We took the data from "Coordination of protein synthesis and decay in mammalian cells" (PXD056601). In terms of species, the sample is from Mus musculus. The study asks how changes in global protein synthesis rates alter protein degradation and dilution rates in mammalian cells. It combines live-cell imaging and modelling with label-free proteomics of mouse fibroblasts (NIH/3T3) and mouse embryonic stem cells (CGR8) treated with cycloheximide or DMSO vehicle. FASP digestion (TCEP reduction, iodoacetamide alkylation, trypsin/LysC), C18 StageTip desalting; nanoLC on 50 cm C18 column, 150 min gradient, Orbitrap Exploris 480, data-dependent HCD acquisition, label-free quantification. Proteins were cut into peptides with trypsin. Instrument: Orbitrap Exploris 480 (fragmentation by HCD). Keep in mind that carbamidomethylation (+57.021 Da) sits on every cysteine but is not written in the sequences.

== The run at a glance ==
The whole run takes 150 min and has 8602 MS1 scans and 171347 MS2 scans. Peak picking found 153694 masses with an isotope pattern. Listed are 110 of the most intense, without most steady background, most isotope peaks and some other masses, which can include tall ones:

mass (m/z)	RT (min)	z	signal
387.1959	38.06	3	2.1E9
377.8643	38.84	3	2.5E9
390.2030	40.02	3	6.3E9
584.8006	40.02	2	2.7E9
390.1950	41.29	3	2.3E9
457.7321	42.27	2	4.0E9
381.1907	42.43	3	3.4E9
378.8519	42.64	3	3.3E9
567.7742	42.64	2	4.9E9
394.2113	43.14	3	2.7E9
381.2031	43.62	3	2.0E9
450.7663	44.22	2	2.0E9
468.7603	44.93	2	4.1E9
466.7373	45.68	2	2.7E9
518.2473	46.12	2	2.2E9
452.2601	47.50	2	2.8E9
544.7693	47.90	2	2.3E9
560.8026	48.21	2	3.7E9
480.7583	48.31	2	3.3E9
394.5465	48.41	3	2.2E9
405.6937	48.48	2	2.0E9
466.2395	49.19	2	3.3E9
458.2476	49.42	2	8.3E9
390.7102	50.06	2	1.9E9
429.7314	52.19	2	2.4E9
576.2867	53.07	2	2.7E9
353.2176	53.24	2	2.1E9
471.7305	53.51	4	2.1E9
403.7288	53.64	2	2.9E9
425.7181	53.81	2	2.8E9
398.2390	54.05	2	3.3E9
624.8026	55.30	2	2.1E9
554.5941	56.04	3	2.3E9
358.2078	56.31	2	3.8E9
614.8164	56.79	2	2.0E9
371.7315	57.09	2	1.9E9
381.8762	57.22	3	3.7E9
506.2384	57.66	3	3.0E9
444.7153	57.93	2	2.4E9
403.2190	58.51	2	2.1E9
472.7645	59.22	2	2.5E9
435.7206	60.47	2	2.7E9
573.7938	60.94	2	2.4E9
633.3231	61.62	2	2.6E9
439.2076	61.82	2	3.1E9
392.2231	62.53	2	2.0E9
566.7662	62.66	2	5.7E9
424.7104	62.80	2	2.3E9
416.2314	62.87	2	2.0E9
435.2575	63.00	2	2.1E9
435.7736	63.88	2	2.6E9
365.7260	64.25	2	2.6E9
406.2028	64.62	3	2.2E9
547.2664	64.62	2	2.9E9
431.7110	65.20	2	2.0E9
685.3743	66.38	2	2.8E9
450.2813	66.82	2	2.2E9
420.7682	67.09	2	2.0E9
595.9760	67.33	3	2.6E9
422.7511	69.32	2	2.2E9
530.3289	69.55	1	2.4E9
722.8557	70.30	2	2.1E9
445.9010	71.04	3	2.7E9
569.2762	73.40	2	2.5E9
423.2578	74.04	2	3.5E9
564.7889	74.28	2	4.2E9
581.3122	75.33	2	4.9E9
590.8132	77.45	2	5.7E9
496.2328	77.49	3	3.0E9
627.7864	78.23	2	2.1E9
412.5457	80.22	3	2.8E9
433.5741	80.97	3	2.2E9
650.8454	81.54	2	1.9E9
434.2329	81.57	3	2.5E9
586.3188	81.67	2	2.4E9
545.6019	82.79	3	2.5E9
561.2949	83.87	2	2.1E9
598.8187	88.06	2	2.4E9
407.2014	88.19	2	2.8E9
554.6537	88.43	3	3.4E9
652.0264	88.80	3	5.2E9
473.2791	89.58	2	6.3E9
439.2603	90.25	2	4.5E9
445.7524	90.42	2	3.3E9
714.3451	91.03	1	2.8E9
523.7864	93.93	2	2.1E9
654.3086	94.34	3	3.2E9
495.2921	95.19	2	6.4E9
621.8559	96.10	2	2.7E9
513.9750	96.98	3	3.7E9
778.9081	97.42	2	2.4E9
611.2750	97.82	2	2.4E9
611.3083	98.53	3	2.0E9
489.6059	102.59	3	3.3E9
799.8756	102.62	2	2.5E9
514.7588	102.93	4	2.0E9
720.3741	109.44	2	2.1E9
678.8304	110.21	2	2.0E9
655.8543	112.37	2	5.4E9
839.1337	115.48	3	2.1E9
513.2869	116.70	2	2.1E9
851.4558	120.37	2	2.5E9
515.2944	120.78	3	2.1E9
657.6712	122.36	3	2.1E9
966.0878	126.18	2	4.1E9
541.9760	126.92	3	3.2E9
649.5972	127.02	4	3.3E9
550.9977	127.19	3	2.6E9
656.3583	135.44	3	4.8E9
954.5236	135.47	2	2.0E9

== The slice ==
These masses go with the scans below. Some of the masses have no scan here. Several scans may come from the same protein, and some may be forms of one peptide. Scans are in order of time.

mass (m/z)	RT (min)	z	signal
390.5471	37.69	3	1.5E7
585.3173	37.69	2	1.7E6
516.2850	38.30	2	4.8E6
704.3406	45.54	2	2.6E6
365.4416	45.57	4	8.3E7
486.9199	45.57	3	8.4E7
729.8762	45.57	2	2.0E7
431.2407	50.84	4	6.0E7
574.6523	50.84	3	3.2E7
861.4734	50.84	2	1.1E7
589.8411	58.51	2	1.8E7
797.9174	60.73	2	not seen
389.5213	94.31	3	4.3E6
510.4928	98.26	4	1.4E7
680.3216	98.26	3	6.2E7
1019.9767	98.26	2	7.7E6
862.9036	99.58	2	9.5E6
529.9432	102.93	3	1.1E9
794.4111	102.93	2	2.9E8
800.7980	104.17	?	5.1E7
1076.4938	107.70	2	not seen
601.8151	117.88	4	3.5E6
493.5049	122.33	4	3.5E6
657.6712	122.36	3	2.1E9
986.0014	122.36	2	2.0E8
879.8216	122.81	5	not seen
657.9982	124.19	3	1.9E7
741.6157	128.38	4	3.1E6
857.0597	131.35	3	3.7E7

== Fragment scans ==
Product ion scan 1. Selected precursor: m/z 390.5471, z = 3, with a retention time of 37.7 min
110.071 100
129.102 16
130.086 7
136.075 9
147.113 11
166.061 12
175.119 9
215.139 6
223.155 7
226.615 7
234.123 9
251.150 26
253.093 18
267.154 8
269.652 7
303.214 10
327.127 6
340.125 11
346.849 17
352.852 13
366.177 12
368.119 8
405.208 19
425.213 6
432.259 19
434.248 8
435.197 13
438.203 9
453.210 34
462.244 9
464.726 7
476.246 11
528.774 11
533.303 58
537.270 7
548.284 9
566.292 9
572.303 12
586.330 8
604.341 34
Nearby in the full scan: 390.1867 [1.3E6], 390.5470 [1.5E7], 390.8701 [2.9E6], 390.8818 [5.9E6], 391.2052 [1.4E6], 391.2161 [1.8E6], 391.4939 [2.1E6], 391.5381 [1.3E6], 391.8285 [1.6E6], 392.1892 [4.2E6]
Peaks accounted for: 147.113 [y(1) +K]; 303.214 [y(2) +R]; 432.259 [y(3) +E]; 533.303 [y(4) +T]; 267.154 [y(4) 2+]; 604.341 [y(5) +A]; 528.774 [y(9) 2+]; 352.852 [y(9) 3+]; 251.150 [b(2) +LH]; 366.177 [b(3) +D]; 453.210 [b(4) +S]; 566.292 [b(5) +L]; 129.102 [y(1)-H2O]; 130.086 [y(1)-NH3]; 586.330 [y(5)-H2O]; 435.197 [b(4)-H2O]; 548.284 [b(5)-H2O]; 223.155 [a(2)]; 425.213 [a(4)]; 253.093 [internal HD]; 340.125 [internal HDS]; 110.071 [Imm-H]
Call: LHDSLATERK - 0.99

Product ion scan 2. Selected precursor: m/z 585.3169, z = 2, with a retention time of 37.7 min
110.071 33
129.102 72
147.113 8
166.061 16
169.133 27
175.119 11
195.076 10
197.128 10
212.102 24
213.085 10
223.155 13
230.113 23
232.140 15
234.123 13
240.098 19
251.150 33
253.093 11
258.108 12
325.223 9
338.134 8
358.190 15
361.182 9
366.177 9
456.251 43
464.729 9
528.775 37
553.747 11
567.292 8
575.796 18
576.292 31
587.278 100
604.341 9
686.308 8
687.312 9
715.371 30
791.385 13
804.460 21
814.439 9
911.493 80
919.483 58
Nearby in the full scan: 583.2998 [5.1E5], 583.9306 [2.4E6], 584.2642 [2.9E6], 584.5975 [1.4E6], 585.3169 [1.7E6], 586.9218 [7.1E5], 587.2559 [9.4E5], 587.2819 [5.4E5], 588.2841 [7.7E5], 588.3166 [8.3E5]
The same neutral mass as scan 1, at another charge and at about the same time. The peaks in common include scan 1's b(2), b(3), y(1), y(5) and y(9) 2+.
Peaks accounted for: 147.113 [y(1) +K]; 604.341 [y(5)]; 804.460 [y(7) +SL]; 919.483 [y(8) +D]; 528.775 [y(9) 2+ +H]; 251.150 [b(2) +LH]; 366.177 [b(3) +D]; 129.102 [y(1)-H2O]; 223.155 [a(2)]; 110.071 [Imm-H]
Call: LHDSLATERK - 0.99

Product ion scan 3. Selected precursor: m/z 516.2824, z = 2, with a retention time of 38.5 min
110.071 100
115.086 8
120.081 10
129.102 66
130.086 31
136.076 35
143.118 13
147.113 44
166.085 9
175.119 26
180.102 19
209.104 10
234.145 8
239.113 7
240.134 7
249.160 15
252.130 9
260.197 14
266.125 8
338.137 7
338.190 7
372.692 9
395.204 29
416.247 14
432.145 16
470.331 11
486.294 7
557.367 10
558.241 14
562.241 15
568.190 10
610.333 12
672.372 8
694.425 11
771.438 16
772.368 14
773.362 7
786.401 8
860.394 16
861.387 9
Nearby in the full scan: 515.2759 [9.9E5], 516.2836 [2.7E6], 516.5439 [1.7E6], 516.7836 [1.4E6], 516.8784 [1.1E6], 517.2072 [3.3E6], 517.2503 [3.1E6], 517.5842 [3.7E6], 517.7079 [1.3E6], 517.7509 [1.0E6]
Peaks accounted for: 147.113 [y(1) +K]; 260.197 [y(2) +L]; 470.331 [y(4) +PL]; 557.367 [y(5) +S]; 694.425 [y(6) +H]; 416.247 [y(7) 2+ +H]; 562.241 [b(5)]; 772.368 [b(7) +PL]; 129.102 [y(1)-H2O]; 130.086 [y(1)-NH3]; 110.071 [Imm-H]
Call: AEHHSPLLK - 0.99

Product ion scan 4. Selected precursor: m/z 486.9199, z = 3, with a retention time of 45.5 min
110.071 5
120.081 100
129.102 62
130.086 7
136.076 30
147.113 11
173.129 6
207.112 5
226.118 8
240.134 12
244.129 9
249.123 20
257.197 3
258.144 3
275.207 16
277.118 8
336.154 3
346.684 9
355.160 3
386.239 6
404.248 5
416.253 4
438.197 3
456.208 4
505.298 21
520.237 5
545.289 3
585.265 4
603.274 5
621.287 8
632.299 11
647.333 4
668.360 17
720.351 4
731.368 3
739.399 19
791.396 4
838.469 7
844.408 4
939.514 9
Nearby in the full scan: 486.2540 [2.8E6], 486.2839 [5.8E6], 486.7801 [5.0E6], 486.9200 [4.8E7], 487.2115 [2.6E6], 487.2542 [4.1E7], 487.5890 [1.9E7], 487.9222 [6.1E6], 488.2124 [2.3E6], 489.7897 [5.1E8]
Peaks accounted for: 147.113 [y(1) +K]; 275.207 [y(2) +K]; 404.248 [y(3) +E]; 505.298 [y(4) +T]; 668.360 [y(5) +Y]; 739.399 [y(6) +A]; 838.469 [y(7) +V]; 939.514 [y(8) +T]; 277.118 [b(2) +FE]; 520.237 [b(4) +DK]; 621.287 [b(5) +T]; 720.351 [b(6) +V]; 791.396 [b(7) +A]; 129.102 [y(1)-H2O]; 130.086 [y(1)-NH3]; 257.197 [y(2)-H2O]; 386.239 [y(3)-H2O]; 647.333 [y(11)-H2O 2+]; 603.274 [b(5)-H2O]; 249.123 [a(2)]; 240.134 [internal EK-H2O]; 244.129 [internal DK]; 258.144 [internal EK]; 336.154 [internal AYT]; 120.081 [Imm-F]; 136.076 [Imm-Y]
Call: FEDKTVAYTEKK - 0.99

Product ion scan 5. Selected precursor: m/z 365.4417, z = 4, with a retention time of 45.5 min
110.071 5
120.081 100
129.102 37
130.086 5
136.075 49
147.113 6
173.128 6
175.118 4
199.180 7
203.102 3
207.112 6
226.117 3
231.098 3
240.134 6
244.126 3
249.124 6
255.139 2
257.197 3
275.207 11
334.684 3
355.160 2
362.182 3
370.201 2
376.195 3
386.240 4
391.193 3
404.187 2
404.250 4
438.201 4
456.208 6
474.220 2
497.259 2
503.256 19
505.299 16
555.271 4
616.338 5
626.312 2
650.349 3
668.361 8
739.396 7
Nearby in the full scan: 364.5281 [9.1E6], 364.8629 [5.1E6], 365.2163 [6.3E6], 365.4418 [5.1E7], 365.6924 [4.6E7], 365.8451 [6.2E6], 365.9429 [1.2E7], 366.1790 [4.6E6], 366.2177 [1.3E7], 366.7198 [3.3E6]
The same neutral mass as scan 4, in a different charge state and at about the same time. Shared peaks include that scan's y(1), y(2), y(3), y(4), y(5) and y(6).
Peaks accounted for: 147.113 [y(1) +K]; 275.207 [y(2) +K]; 404.250 [y(3) +E]; 505.299 [y(4) +T]; 668.361 [y(5) +Y]; 334.684 [y(5) 2+]; 739.396 [y(6) +A]; 370.201 [y(6) 2+]; 129.102 [y(1)-H2O]; 130.086 [y(1)-NH3]; 257.197 [y(2)-H2O]; 386.240 [y(3)-H2O]; 650.349 [y(5)-H2O]; 249.124 [a(2)]; 203.102 [internal TE-CO]; 231.098 [internal TE]; 474.220 [internal EDKT]; 120.081 [Imm-F]; 136.075 [Imm-Y]
Call: FEDKTVAYTEKK - 0.99

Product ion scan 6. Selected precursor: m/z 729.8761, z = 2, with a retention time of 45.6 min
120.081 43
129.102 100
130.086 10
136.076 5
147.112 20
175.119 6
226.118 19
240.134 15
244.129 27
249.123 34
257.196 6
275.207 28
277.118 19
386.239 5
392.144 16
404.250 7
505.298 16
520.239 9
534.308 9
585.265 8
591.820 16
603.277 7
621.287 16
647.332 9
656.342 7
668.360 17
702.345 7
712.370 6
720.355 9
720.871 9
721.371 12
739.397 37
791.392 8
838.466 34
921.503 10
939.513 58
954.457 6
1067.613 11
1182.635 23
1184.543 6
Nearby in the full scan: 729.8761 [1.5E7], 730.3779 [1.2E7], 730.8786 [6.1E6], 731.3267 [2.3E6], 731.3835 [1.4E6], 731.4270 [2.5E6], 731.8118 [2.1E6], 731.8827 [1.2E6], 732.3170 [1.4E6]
Same neutral mass as scan 5, in a different charge state and at about the same time. Shared peaks include that scan's y(1), y(2), y(3), y(4), y(5) and y(6).
Peaks accounted for: 147.112 [y(1) +K]; 275.207 [y(2) +K]; 404.250 [y(3) +E]; 505.298 [y(4) +T]; 668.360 [y(5) +Y]; 739.397 [y(6) +A]; 838.466 [y(7) +V]; 939.513 [y(8) +T]; 1067.613 [y(9) +K]; 534.308 [y(9) 2+]; 1182.635 [y(10) +D]; 591.820 [y(10) 2+]; 656.342 [y(11) 2+ +E]; 277.118 [b(2) +FE]; 392.144 [b(3) +D]; 520.239 [b(4) +K]; 621.287 [b(5) +T]; 720.355 [b(6) +V]; 791.392 [b(7) +A]; 954.457 [b(8) +Y]; 1184.543 [b(10) +TE]; 129.102 [y(1)-H2O]; 130.086 [y(1)-NH3]; 257.196 [y(2)-H2O]; 386.239 [y(3)-H2O]; 921.503 [y(8)-H2O]; 647.332 [y(11)-H2O 2+]; 603.277 [b(5)-H2O]; 702.345 [b(6)-H2O]; 249.123 [a(2)]; 720.871 [p-H2O 2+]; 244.129 [internal DK]; 120.081 [Imm-F]; 136.076 [Imm-Y]; 721.371 [p-H2O 2+ M+1]
Call: FEDKTVAYTEKK - 0.99

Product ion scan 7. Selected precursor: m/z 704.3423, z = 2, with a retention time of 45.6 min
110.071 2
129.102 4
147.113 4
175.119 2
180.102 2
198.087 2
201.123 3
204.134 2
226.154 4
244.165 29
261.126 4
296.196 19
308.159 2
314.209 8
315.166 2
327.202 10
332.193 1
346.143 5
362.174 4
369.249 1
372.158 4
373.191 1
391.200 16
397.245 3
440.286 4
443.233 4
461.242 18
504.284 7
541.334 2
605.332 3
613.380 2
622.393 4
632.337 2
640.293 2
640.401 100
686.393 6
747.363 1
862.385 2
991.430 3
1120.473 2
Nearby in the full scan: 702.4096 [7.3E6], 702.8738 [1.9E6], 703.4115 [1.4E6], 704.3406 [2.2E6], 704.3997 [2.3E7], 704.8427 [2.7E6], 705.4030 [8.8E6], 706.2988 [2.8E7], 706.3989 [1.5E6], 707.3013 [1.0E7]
Peaks accounted for: 147.113 [y(1) +K]; 204.134 [y(2) +G]; 332.193 [y(3) +Q]; 129.102 [y(1)-H2O]; 315.166 [y(3)-NH3]; 541.334 [y(5)-NH3]
Call: M(+15.99)TEDNKDLIQGK - 0.55

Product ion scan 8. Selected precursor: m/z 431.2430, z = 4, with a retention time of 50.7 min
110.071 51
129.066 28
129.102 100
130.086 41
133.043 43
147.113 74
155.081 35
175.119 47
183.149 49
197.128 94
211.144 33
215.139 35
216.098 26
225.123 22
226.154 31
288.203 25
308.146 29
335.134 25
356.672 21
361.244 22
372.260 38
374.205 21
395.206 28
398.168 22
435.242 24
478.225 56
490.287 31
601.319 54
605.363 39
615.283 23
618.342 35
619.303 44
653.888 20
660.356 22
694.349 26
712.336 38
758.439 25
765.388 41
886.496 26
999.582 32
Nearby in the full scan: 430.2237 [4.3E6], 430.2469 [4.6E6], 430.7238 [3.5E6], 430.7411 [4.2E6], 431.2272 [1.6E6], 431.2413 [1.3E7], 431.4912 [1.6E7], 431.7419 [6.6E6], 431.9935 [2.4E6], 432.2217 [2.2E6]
Peaks accounted for: 147.113 [y(1) +K]; 372.260 [y(3) +PK]; 758.439 [y(6) +EEK]; 886.496 [y(7) +Q]; 999.582 [y(8) +I]; 605.363 [y(10) 2+ +PI]; 653.888 [y(11) 2+ +P]; 129.102 [y(1)-H2O]; 130.086 [y(1)-NH3]; 435.242 [y(7)-NH3 2+]; 398.168 [b(4)-H2O]
Call: EATNPPIIQEEKPKK - 0.99

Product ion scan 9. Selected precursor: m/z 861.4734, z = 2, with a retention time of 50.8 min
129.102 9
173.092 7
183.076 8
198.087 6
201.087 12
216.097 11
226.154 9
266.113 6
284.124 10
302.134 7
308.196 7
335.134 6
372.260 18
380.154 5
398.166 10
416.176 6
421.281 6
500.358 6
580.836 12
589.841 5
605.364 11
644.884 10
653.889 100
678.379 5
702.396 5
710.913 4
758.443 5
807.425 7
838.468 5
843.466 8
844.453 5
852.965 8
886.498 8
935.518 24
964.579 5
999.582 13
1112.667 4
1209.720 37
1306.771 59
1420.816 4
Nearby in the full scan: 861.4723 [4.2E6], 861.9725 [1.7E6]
Same neutral mass as scan 8, in a different charge state and at about the same time. Shared peaks include that scan's y(3), y(6), y(7), y(8), y(10) 2+ and y(11) 2+.
Peaks accounted for: 372.260 [y(3) +PKK]; 500.358 [y(4) +K]; 758.443 [y(6) +EE]; 886.498 [y(7) +Q]; 999.582 [y(8) +I]; 1112.667 [y(9) +I]; 1209.720 [y(10) +P]; 605.364 [y(10) 2+]; 1306.771 [y(11) +P]; 653.889 [y(11) 2+]; 1420.816 [y(12) +N]; 710.913 [y(12) 2+]; 201.087 [b(2) +EA]; 302.134 [b(3) +T]; 416.176 [b(4) +N]; 129.102 [y(1)-H2O]; 644.884 [y(11)-H2O 2+]; 702.396 [y(12)-NH3 2+]; 183.076 [b(2)-H2O]; 284.124 [b(3)-H2O]; 398.166 [b(4)-H2O]; 173.092 [a(2)]; 852.965 [p-NH3 2+]; 198.087 [internal TN-H2O]; 216.097 [internal TN]; 226.154 [internal KP]; 308.196 [internal PPI]; 421.281 [internal PPII]; 678.379 [internal PPIIQE]
Call: EATNPPIIQEEKPKK - 0.99

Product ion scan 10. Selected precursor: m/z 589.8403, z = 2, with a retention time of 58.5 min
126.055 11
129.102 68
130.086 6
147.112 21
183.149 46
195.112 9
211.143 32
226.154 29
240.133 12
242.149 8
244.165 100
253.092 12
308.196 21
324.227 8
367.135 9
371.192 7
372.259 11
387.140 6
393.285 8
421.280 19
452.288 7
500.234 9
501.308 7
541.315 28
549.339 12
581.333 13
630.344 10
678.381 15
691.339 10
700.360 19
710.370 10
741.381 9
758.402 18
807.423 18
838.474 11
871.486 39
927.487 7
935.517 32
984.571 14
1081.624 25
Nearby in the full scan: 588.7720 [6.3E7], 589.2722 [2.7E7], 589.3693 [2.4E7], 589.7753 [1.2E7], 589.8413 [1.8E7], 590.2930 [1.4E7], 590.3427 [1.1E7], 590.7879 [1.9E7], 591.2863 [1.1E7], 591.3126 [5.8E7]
Peaks accounted for: 147.112 [y(1) +K]; 244.165 [y(2) +P]; 372.259 [y(3) +K]; 630.344 [y(5) +EE]; 758.402 [y(6) +Q]; 871.486 [y(7) +I]; 984.571 [y(8) +I]; 1081.624 [y(9) +P]; 541.315 [y(9) 2+]; 195.112 [b(2) +PP]; 308.196 [b(3) +I]; 421.280 [b(4) +I]; 549.339 [b(5) +Q]; 678.381 [b(6) +E]; 807.423 [b(7) +E]; 935.517 [b(8) +K]; 129.102 [y(1)-H2O]; 130.086 [y(1)-NH3]; 226.154 [y(2)-H2O]; 741.381 [y(6)-NH3]; 371.192 [y(6)-NH3 2+]; 393.285 [a(4)]; 581.333 [p-NH3 2+]; 183.149 [internal PI-CO]; 211.143 [internal PI]; 242.149 [internal IQ]; 324.227 [internal PII]; 452.288 [internal PIIQ]; 500.234 [internal IQEE]; 710.370 [internal PIIQEE]
Call: PPIIQEEKPK - 0.99

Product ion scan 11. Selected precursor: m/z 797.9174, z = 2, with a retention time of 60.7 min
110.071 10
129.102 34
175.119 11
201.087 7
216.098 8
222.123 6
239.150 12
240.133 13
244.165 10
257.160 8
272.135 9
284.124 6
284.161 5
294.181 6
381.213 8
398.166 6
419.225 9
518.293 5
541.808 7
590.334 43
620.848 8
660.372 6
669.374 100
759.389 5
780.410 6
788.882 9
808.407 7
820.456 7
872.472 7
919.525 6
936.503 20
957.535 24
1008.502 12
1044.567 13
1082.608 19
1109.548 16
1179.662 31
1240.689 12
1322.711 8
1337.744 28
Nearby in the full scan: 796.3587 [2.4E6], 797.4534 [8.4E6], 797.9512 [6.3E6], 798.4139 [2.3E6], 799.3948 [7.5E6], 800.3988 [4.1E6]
Relative to scan 9, the neutral mass is about 127.11 Da lighter. Shared peaks include that scan's b(2). Shifted by that mass, divided by the ion's charge: that scan's y(7) to 759.389 (y(6) here), y(8) to 872.472 (y(7) here), y(10) to 1082.608 (y(9) here), y(10) 2+ to 541.808 (y(9) 2+ here), y(11) to 1179.662 (y(10) here).
Peaks accounted for: 244.165 [y(2) +PK]; 759.389 [y(6)]; 872.472 [y(7) +I]; 1082.608 [y(9) +PI]; 541.808 [y(9) 2+]; 1179.662 [y(10) +P]; 590.334 [y(10) 2+]; 201.087 [b(2) +EA]; 129.102 [y(1)-H2O]; 284.124 [b(3)-H2O]; 398.166 [b(4)-H2O]
Call: EATNPPIIQ(+0.98)EEKPK - 0.85

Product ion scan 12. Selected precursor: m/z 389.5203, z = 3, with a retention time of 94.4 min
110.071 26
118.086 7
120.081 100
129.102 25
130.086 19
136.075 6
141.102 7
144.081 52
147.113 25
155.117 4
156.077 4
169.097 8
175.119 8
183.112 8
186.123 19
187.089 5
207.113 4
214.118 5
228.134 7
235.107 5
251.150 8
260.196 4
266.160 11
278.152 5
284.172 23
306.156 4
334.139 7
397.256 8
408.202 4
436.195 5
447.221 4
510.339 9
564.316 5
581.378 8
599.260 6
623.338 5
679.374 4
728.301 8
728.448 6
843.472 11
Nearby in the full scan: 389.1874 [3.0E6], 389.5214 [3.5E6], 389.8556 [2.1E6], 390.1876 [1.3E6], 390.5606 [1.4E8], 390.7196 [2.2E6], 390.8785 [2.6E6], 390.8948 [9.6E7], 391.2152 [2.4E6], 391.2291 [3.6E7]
Peaks accounted for: 147.113 [y(1) +K]; 260.196 [y(2) +L]; 623.338 [y(5) +SEF]; 235.107 [b(2) +FS]; 129.102 [y(1)-H2O]; 130.086 [y(1)-NH3]; 207.113 [a(2)]; 110.071 [Imm-H]; 120.081 [Imm-F]
Call: FSDGHSEFLK - 0.80

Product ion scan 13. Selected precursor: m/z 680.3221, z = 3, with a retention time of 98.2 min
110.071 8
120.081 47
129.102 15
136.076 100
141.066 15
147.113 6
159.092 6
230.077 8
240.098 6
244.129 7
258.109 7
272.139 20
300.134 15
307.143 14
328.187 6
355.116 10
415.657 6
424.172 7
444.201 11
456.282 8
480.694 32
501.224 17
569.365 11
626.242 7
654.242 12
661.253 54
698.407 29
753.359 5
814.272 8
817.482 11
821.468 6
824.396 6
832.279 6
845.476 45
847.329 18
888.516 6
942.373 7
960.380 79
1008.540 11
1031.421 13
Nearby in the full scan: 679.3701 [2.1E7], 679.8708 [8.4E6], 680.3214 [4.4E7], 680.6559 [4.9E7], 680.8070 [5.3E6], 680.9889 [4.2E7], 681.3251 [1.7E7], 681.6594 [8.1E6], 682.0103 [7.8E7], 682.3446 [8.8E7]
Peaks accounted for: 147.113 [y(1) +K]; 307.143 [y(2) +C]; 444.201 [y(3) +H]; 501.224 [y(4) +G]; 661.253 [y(5) +C]; 847.329 [y(6) +W]; 424.172 [y(6) 2+]; 960.380 [y(7) +P(+15.99)]; 480.694 [y(7) 2+]; 1031.421 [y(8) +A]; 244.129 [b(2) +KD]; 456.282 [b(4) +VL]; 569.365 [b(5) +I]; 698.407 [b(6) +E]; 845.476 [b(7) +F]; 1008.540 [b(8) +Y]; 129.102 [y(1)-H2O]; 415.657 [y(6)-NH3 2+]; 817.482 [a(7)]; 272.139 [internal P(+15.99)W-CO]; 300.134 [internal P(+15.99)W]; 328.187 [internal DVL]; 355.116 [internal CGH]; 654.242 [internal P(+15.99)WCGH]; 814.272 [internal P(+15.99)WCGHC]; 110.071 [Imm-H]; 120.081 [Imm-F]; 136.076 [Imm-Y]; 159.092 [Imm-W]
Call: KDVLIEFYAP(+15.99)WCGHCK - 0.90

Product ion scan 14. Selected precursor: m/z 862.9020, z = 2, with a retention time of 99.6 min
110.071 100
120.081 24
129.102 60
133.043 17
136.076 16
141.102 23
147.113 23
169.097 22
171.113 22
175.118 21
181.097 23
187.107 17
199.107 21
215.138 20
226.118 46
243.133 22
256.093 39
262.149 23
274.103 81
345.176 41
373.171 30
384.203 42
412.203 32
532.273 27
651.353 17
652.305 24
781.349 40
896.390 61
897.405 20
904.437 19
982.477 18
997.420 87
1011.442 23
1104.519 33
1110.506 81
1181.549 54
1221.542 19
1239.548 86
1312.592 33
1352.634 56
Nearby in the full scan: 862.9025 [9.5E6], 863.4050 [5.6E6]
Peaks accounted for: 175.118 [y(1) +R]; 262.149 [y(2) +S]; 652.305 [y(5) +NFE]; 781.349 [y(6) +E]; 997.420 [y(8) +TD]; 1110.506 [y(9) +L]; 1239.548 [y(10) +E]; 1352.634 [y(11) +L]; 274.103 [b(3) +ASD]; 373.171 [b(4) +V]; 1221.542 [y(10)-H2O]; 256.093 [b(3)-H2O]; 345.176 [a(4)]; 215.138 [internal LT]; 243.133 [internal LE]; 120.081 [Imm-F]
Call: ASDVLELTDENFESR - 0.99

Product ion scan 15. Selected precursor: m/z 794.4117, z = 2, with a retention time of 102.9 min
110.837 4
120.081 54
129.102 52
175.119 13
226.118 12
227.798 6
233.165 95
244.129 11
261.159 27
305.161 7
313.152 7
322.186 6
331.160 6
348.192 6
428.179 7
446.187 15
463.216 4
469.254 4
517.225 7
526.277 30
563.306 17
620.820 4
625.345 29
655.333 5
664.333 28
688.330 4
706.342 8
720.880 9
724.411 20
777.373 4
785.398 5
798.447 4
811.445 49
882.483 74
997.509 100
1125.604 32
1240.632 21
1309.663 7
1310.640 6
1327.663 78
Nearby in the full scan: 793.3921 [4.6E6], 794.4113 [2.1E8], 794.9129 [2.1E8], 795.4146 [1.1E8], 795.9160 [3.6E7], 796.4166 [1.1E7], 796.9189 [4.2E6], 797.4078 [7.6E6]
Peaks accounted for: 175.119 [y(1) +R]; 322.186 [y(2) +F]; 469.254 [y(3) +F]; 526.277 [y(4) +G]; 625.345 [y(5) +V]; 724.411 [y(6) +V]; 811.445 [y(7) +S]; 882.483 [y(8) +A]; 997.509 [y(9) +D]; 1125.604 [y(10) +K]; 563.306 [y(10) 2+]; 1240.632 [y(11) +D]; 620.820 [y(11) 2+]; 1327.663 [y(12) +S]; 664.333 [y(12) 2+]; 720.880 [y(13) 2+ +I]; 261.159 [b(2) +FI]; 348.192 [b(3) +S]; 463.216 [b(4) +D]; 706.342 [b(6) +KD]; 777.373 [b(7) +A]; 305.161 [y(2)-NH3]; 1309.663 [y(12)-H2O]; 1310.640 [y(12)-NH3]; 655.333 [y(12)-H2O 2+]; 688.330 [b(6)-H2O]; 233.165 [a(2)]; 785.398 [p-H2O 2+]; 244.129 [internal DK]; 313.152 [internal SDK-H2O]; 331.160 [internal SDK]; 446.187 [internal SDKD]; 120.081 [Imm-F]
Call: FISDKDASVVGFFR - 0.99

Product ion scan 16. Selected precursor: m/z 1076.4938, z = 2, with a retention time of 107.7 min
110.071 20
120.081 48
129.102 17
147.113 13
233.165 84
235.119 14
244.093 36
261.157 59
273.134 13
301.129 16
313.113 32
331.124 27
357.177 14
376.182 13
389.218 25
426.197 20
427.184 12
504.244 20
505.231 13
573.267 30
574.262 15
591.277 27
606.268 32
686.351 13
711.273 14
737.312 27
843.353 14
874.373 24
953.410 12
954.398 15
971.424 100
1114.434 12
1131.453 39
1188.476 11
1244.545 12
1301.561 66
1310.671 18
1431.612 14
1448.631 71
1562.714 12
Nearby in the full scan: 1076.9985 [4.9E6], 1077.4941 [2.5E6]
Peaks accounted for: 147.113 [y(1) +K]; 376.182 [y(3) +DN]; 606.268 [y(5) +TE]; 737.312 [y(6) +M]; 874.373 [y(7) +H]; 971.424 [y(8) +P]; 1131.453 [y(9) +C]; 1244.545 [y(10) +L]; 1301.561 [y(11) +G]; 1448.631 [y(12) +F]; 261.157 [b(2) +FI]; 389.218 [b(3) +Q]; 504.244 [b(4) +D]; 591.277 [b(5) +S]; 129.102 [y(1)-H2O]; 953.410 [y(8)-H2O]; 954.398 [y(8)-NH3]; 1114.434 [y(9)-NH3]; 1431.612 [y(12)-NH3]; 573.267 [b(5)-H2O]; 686.351 [b(6)-H2O]; 233.165 [a(2)]; 235.119 [internal PH]; 244.093 [internal QD]; 313.113 [internal QDS-H2O]; 331.124 [internal QDS]; 357.177 [internal IQD]; 711.273 [internal PHMTED]; 110.071 [Imm-H]; 120.081 [Imm-F]
Call: FIQDSIFGLCPHMTEDNK - 0.99

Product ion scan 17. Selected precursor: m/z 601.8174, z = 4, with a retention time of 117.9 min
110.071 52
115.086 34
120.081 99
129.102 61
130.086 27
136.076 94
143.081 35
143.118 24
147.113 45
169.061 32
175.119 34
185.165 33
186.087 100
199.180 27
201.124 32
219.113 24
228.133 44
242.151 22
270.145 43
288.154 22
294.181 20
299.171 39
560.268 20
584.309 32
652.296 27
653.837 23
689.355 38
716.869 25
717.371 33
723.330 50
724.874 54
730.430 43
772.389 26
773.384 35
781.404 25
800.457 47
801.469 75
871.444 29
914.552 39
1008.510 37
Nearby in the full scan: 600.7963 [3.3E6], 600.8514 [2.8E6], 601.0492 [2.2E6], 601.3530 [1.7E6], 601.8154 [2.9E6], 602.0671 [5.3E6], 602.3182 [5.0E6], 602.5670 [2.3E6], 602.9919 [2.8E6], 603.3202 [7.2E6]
Peaks accounted for: 147.113 [y(1) +K]; 871.444 [y(8)]; 1008.510 [y(9) +H]; 653.837 [y(12) 2+ +AVQ]; 689.355 [y(13) 2+ +A]; 724.874 [y(14) 2+ +A]; 186.087 [b(2) +GQ]; 299.171 [b(3) +I]; 129.102 [y(1)-H2O]; 130.086 [y(1)-NH3]; 201.124 [y(2)-NH3]; 560.268 [y(10)-NH3 2+]; 169.061 [b(2)-NH3]; 242.151 [internal AAV]; 270.145 [internal LSS-H2O]; 288.154 [internal LSS]; 110.071 [Imm-H]
Call: GQILSSAADIAAAVQHATACHLAK - 0.90

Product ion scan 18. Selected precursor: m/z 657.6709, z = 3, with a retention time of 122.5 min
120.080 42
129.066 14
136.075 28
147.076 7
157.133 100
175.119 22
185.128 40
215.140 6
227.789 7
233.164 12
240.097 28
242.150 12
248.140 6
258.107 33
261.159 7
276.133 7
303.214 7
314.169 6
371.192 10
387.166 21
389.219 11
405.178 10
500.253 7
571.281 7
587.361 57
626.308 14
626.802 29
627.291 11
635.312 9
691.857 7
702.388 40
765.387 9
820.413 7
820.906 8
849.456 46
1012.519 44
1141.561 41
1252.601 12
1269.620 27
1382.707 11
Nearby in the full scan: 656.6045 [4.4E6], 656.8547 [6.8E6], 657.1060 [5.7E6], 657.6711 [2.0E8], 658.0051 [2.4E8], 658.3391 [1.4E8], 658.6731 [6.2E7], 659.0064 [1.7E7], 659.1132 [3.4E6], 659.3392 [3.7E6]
Peaks accounted for: 175.119 [y(1) +R]; 303.214 [y(2) +K]; 587.361 [y(5) +GNL]; 849.456 [y(7) +FD]; 1012.519 [y(8) +Y]; 1141.561 [y(9) +E]; 571.281 [y(9) 2+]; 635.312 [y(10) 2+ +Q]; 1382.707 [y(11) +L]; 691.857 [y(11) 2+]; 765.387 [y(12) 2+ +F]; 185.128 [b(2) +AL]; 314.169 [b(3) +E]; 702.388 [b(6) +QFL]; 1269.620 [b(10)]; 626.308 [y(10)-H2O 2+]; 626.802 [y(10)-NH3 2+]; 820.413 [y(13)-H2O 2+]; 820.906 [y(13)-NH3 2+]; 157.133 [a(2)]; 233.164 [internal FL-CO]; 240.097 [internal EQ-H2O]; 242.150 [internal LQ]; 248.140 [internal QF-CO]; 258.107 [internal EQ]; 261.159 [internal FL]; 276.133 [internal QF]; 371.192 [internal LEQ]; 387.166 [internal EQF-H2O]; 389.219 [internal QFL]; 405.178 [internal EQF]; 120.080 [Imm-F]; 136.075 [Imm-Y]
Call: ALEQFLQEYFDGNLKR - 0.99

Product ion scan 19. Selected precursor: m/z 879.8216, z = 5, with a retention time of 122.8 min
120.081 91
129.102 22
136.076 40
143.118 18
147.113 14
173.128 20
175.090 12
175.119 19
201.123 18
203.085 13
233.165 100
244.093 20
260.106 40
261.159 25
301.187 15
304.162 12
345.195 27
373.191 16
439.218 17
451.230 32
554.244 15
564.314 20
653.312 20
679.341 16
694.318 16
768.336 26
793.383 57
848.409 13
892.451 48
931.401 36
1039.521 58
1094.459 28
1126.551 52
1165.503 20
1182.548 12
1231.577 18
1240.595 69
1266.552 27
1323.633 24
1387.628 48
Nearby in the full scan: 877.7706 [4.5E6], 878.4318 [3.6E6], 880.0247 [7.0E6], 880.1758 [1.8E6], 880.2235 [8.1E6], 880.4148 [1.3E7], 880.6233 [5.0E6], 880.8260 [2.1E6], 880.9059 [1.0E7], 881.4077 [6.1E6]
Peaks accounted for: 147.113 [y(1) +K]; 439.218 [y(3) +YE]; 554.244 [y(4) +D]; 653.312 [y(5) +V]; 768.336 [y(6) +D]; 931.401 [y(7) +Y]; 1094.459 [y(8) +Y]; 1165.503 [y(9) +A]; 1266.552 [y(10) +T]; 261.159 [b(2) +FI]; 129.102 [y(1)-H2O]; 233.165 [a(2)]; 120.081 [Imm-F]; 136.076 [Imm-Y]
Call: FIQDSIFGLCPHMTEDNKDLIQGKDLLTAYYDVDYEK - 0.90

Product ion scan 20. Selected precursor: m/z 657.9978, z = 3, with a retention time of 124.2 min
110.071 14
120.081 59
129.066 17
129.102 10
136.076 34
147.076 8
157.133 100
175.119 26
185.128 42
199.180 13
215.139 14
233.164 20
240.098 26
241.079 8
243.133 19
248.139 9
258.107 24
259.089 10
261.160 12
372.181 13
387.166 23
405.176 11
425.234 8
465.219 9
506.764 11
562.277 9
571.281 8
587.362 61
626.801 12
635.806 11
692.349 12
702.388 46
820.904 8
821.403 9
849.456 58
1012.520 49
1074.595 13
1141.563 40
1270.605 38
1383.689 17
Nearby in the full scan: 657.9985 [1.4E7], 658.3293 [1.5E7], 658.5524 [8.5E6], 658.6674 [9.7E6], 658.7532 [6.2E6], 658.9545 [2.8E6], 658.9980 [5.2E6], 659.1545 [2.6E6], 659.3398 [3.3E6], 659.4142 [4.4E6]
Compared with scan 18, the neutral mass is about 0.98 Da heavier. The peaks in common include that scan's b(2), b(6), y(1), y(5), y(7), y(8), y(9) and y(9) 2+. Moved by the same mass, divided by the ion's charge: scan 18's b(10) to 1270.605, y(10) 2+ to 635.806, y(11) to 1383.689, y(11) 2+ to 692.349.
Peaks accounted for: 175.119 [y(1) +R]; 587.362 [y(5)]; 849.456 [y(7) +FD]; 425.234 [y(7) 2+]; 1012.520 [y(8) +Y]; 506.764 [y(8) 2+]; 1141.563 [y(9) +E]; 571.281 [y(9) 2+]; 635.806 [y(10) 2+ +Q(+0.98)]; 1383.689 [y(11) +L]; 692.349 [y(11) 2+]; 185.128 [b(2) +AL]; 702.388 [b(6)]; 1270.605 [b(10)]; 562.277 [y(9)-H2O 2+]; 626.801 [y(10)-H2O 2+]; 820.904 [y(13)-H2O 2+]; 821.403 [y(13)-NH3 2+]; 157.133 [a(2)]; 215.139 [internal LE-CO]; 233.164 [internal FL-CO]; 240.098 [internal EQ-H2O]; 243.133 [internal LE]; 258.107 [internal EQ]; 261.160 [internal FL]; 387.166 [internal EQF-H2O]; 405.176 [internal EQF]; 120.081 [Imm-F]; 136.076 [Imm-Y]
Call: ALEQFLQ(+0.98)EYFDGNLKR - 0.99

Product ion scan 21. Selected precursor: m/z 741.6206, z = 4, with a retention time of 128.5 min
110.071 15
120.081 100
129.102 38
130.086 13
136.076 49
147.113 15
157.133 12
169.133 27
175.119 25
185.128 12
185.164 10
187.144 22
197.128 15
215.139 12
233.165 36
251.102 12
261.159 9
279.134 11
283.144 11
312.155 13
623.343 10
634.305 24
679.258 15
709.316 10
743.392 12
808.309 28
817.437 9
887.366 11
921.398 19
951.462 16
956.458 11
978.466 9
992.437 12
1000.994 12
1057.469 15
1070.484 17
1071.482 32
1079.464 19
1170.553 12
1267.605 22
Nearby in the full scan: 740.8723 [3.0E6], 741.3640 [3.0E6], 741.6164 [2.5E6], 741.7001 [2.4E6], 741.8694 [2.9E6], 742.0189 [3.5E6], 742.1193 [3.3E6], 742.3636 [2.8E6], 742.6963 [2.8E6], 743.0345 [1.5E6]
Peaks accounted for: 147.113 [y(1) +K]; 623.343 [y(5)]; 951.462 [y(16) 2+]; 1000.994 [y(17) 2+ +V]; 261.159 [b(2) +FI]; 129.102 [y(1)-H2O]; 130.086 [y(1)-NH3]; 233.165 [a(2)]; 110.071 [Imm-H]; 120.081 [Imm-F]
Call: FISDKDASVVGFFRDLFSDGHSEFLK - 0.60
Looks chimeric with: LATTALYFTYSALEEEMDR [z=3] - 175.119 [y(1)]; 185.128 [b(2)]; 808.309 [y(6)]; 921.398 [y(7)]; 992.437 [y(8)]; 1079.464 [y(9)]

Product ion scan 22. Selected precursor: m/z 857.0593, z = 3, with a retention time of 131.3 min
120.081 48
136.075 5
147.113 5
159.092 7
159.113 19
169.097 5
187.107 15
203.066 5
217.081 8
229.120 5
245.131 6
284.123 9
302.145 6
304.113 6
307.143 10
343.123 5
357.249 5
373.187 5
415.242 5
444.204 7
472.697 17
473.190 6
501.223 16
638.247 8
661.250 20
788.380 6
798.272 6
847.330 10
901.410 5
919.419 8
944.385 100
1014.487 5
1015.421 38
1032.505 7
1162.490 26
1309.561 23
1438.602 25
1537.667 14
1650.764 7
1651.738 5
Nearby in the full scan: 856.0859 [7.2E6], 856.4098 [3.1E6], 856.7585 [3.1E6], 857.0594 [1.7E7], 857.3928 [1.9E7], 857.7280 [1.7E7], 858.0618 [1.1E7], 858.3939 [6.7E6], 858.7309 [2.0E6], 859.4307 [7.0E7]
Peaks accounted for: 147.113 [y(1) +K]; 307.143 [y(2) +C]; 444.204 [y(3) +H]; 501.223 [y(4) +G]; 661.250 [y(5) +C]; 847.330 [y(6) +W]; 944.385 [y(7) +P]; 472.697 [y(7) 2+]; 1015.421 [y(8) +A]; 1162.490 [y(9) +F]; 1309.561 [y(10) +F]; 1438.602 [y(11) +E]; 1537.667 [y(12) +V]; 1650.764 [y(13) +L]; 187.107 [b(2) +VS]; 788.380 [b(9)]; 919.419 [b(10) +M]; 1032.505 [b(11) +L]; 169.097 [b(2)-H2O]; 284.123 [b(3)-H2O]; 901.410 [b(10)-H2O]; 1014.487 [b(11)-H2O]; 159.113 [a(2)]; 203.066 [internal SD]; 217.081 [internal DT]; 229.120 [internal VE]; 245.131 [internal LM]; 304.113 [internal SDT]; 373.187 [internal AGLM]; 638.247 [internal PWCGH]; 120.081 [Imm-F]; 159.092 [Imm-W]
Call: VSDTGSAGLMLVEFFAPWCGHCK - 0.99

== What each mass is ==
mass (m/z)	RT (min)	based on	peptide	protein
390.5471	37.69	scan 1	LHDSLATERK	Spcs2
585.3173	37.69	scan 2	LHDSLATERK	Spcs2
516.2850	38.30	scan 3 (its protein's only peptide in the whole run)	AEHHSPLLK	Pex12 (rests on one peptide)
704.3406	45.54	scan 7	M(+15.99)TEDNKDLIQGK (uncertain)	Pdia3, if the peptide is right
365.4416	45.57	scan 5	FEDKTVAYTEKK	Pdia3
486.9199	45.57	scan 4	FEDKTVAYTEKK	Pdia3
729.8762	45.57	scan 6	FEDKTVAYTEKK	Pdia3
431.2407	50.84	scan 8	EATNPPIIQEEKPKK	Pdia3
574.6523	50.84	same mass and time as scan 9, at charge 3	EATNPPIIQEEKPKK	Pdia3
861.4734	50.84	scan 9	EATNPPIIQEEKPKK	Pdia3
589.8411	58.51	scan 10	PPIIQEEKPK	Pdia3
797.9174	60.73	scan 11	EATNPPIIQ(+0.98)EEKPK	Pdia3
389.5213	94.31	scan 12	FSDGHSEFLK (uncertain)	Pdia3, if the peptide is right
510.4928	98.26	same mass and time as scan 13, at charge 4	KDVLIEFYAP(+15.99)WCGHCK	Pdia3 (or a close relative)
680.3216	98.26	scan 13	KDVLIEFYAP(+15.99)WCGHCK	Pdia3 (or a close relative)
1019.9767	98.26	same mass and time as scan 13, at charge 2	KDVLIEFYAP(+15.99)WCGHCK	Pdia3 (or a close relative)
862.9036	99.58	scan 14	ASDVLELTDENFESR	Pdia3
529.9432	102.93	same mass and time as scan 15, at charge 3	FISDKDASVVGFFR	Pdia3
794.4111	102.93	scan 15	FISDKDASVVGFFR	Pdia3
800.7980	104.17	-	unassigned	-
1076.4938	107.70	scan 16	FIQDSIFGLCPHMTEDNK	Pdia3
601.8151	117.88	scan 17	GQILSSAADIAAAVQHATACHLAK	N(6)-L-threonylcarbamoyladenine synthase (A0A087WSK7)
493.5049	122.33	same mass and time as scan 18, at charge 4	ALEQFLQEYFDGNLKR	Pdia3
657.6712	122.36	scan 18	ALEQFLQEYFDGNLKR	Pdia3
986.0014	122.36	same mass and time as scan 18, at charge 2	ALEQFLQEYFDGNLKR	Pdia3
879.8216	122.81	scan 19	FIQDSIFGLCPHMTEDNKDLIQGKDLLTAYYDVDYEK	Pdia3
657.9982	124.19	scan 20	ALEQFLQ(+0.98)EYFDGNLKR	Pdia3
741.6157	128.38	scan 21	FISDKDASVVGFFRDLFSDGHSEFLK (uncertain)	Pdia3, if the peptide is right
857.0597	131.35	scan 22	VSDTGSAGLMLVEFFAPWCGHCK	Pdia3

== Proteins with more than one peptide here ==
- Scans 4, 5, 6, 8, 9, 10, 11, 13, 14, 15, 16, 18, 19, 20 and 22: 11 peptides of Protein disulfide-isomerase A3 (Pdia3, P27773). These scans cover residues 24-61, 148-161, 215-226, 235-271, 348-363, 395-410 and 483-497 of its 505 residues. 1 of the peptides could also come from a close relative. Scans 7, 12 and 21 may belong here too.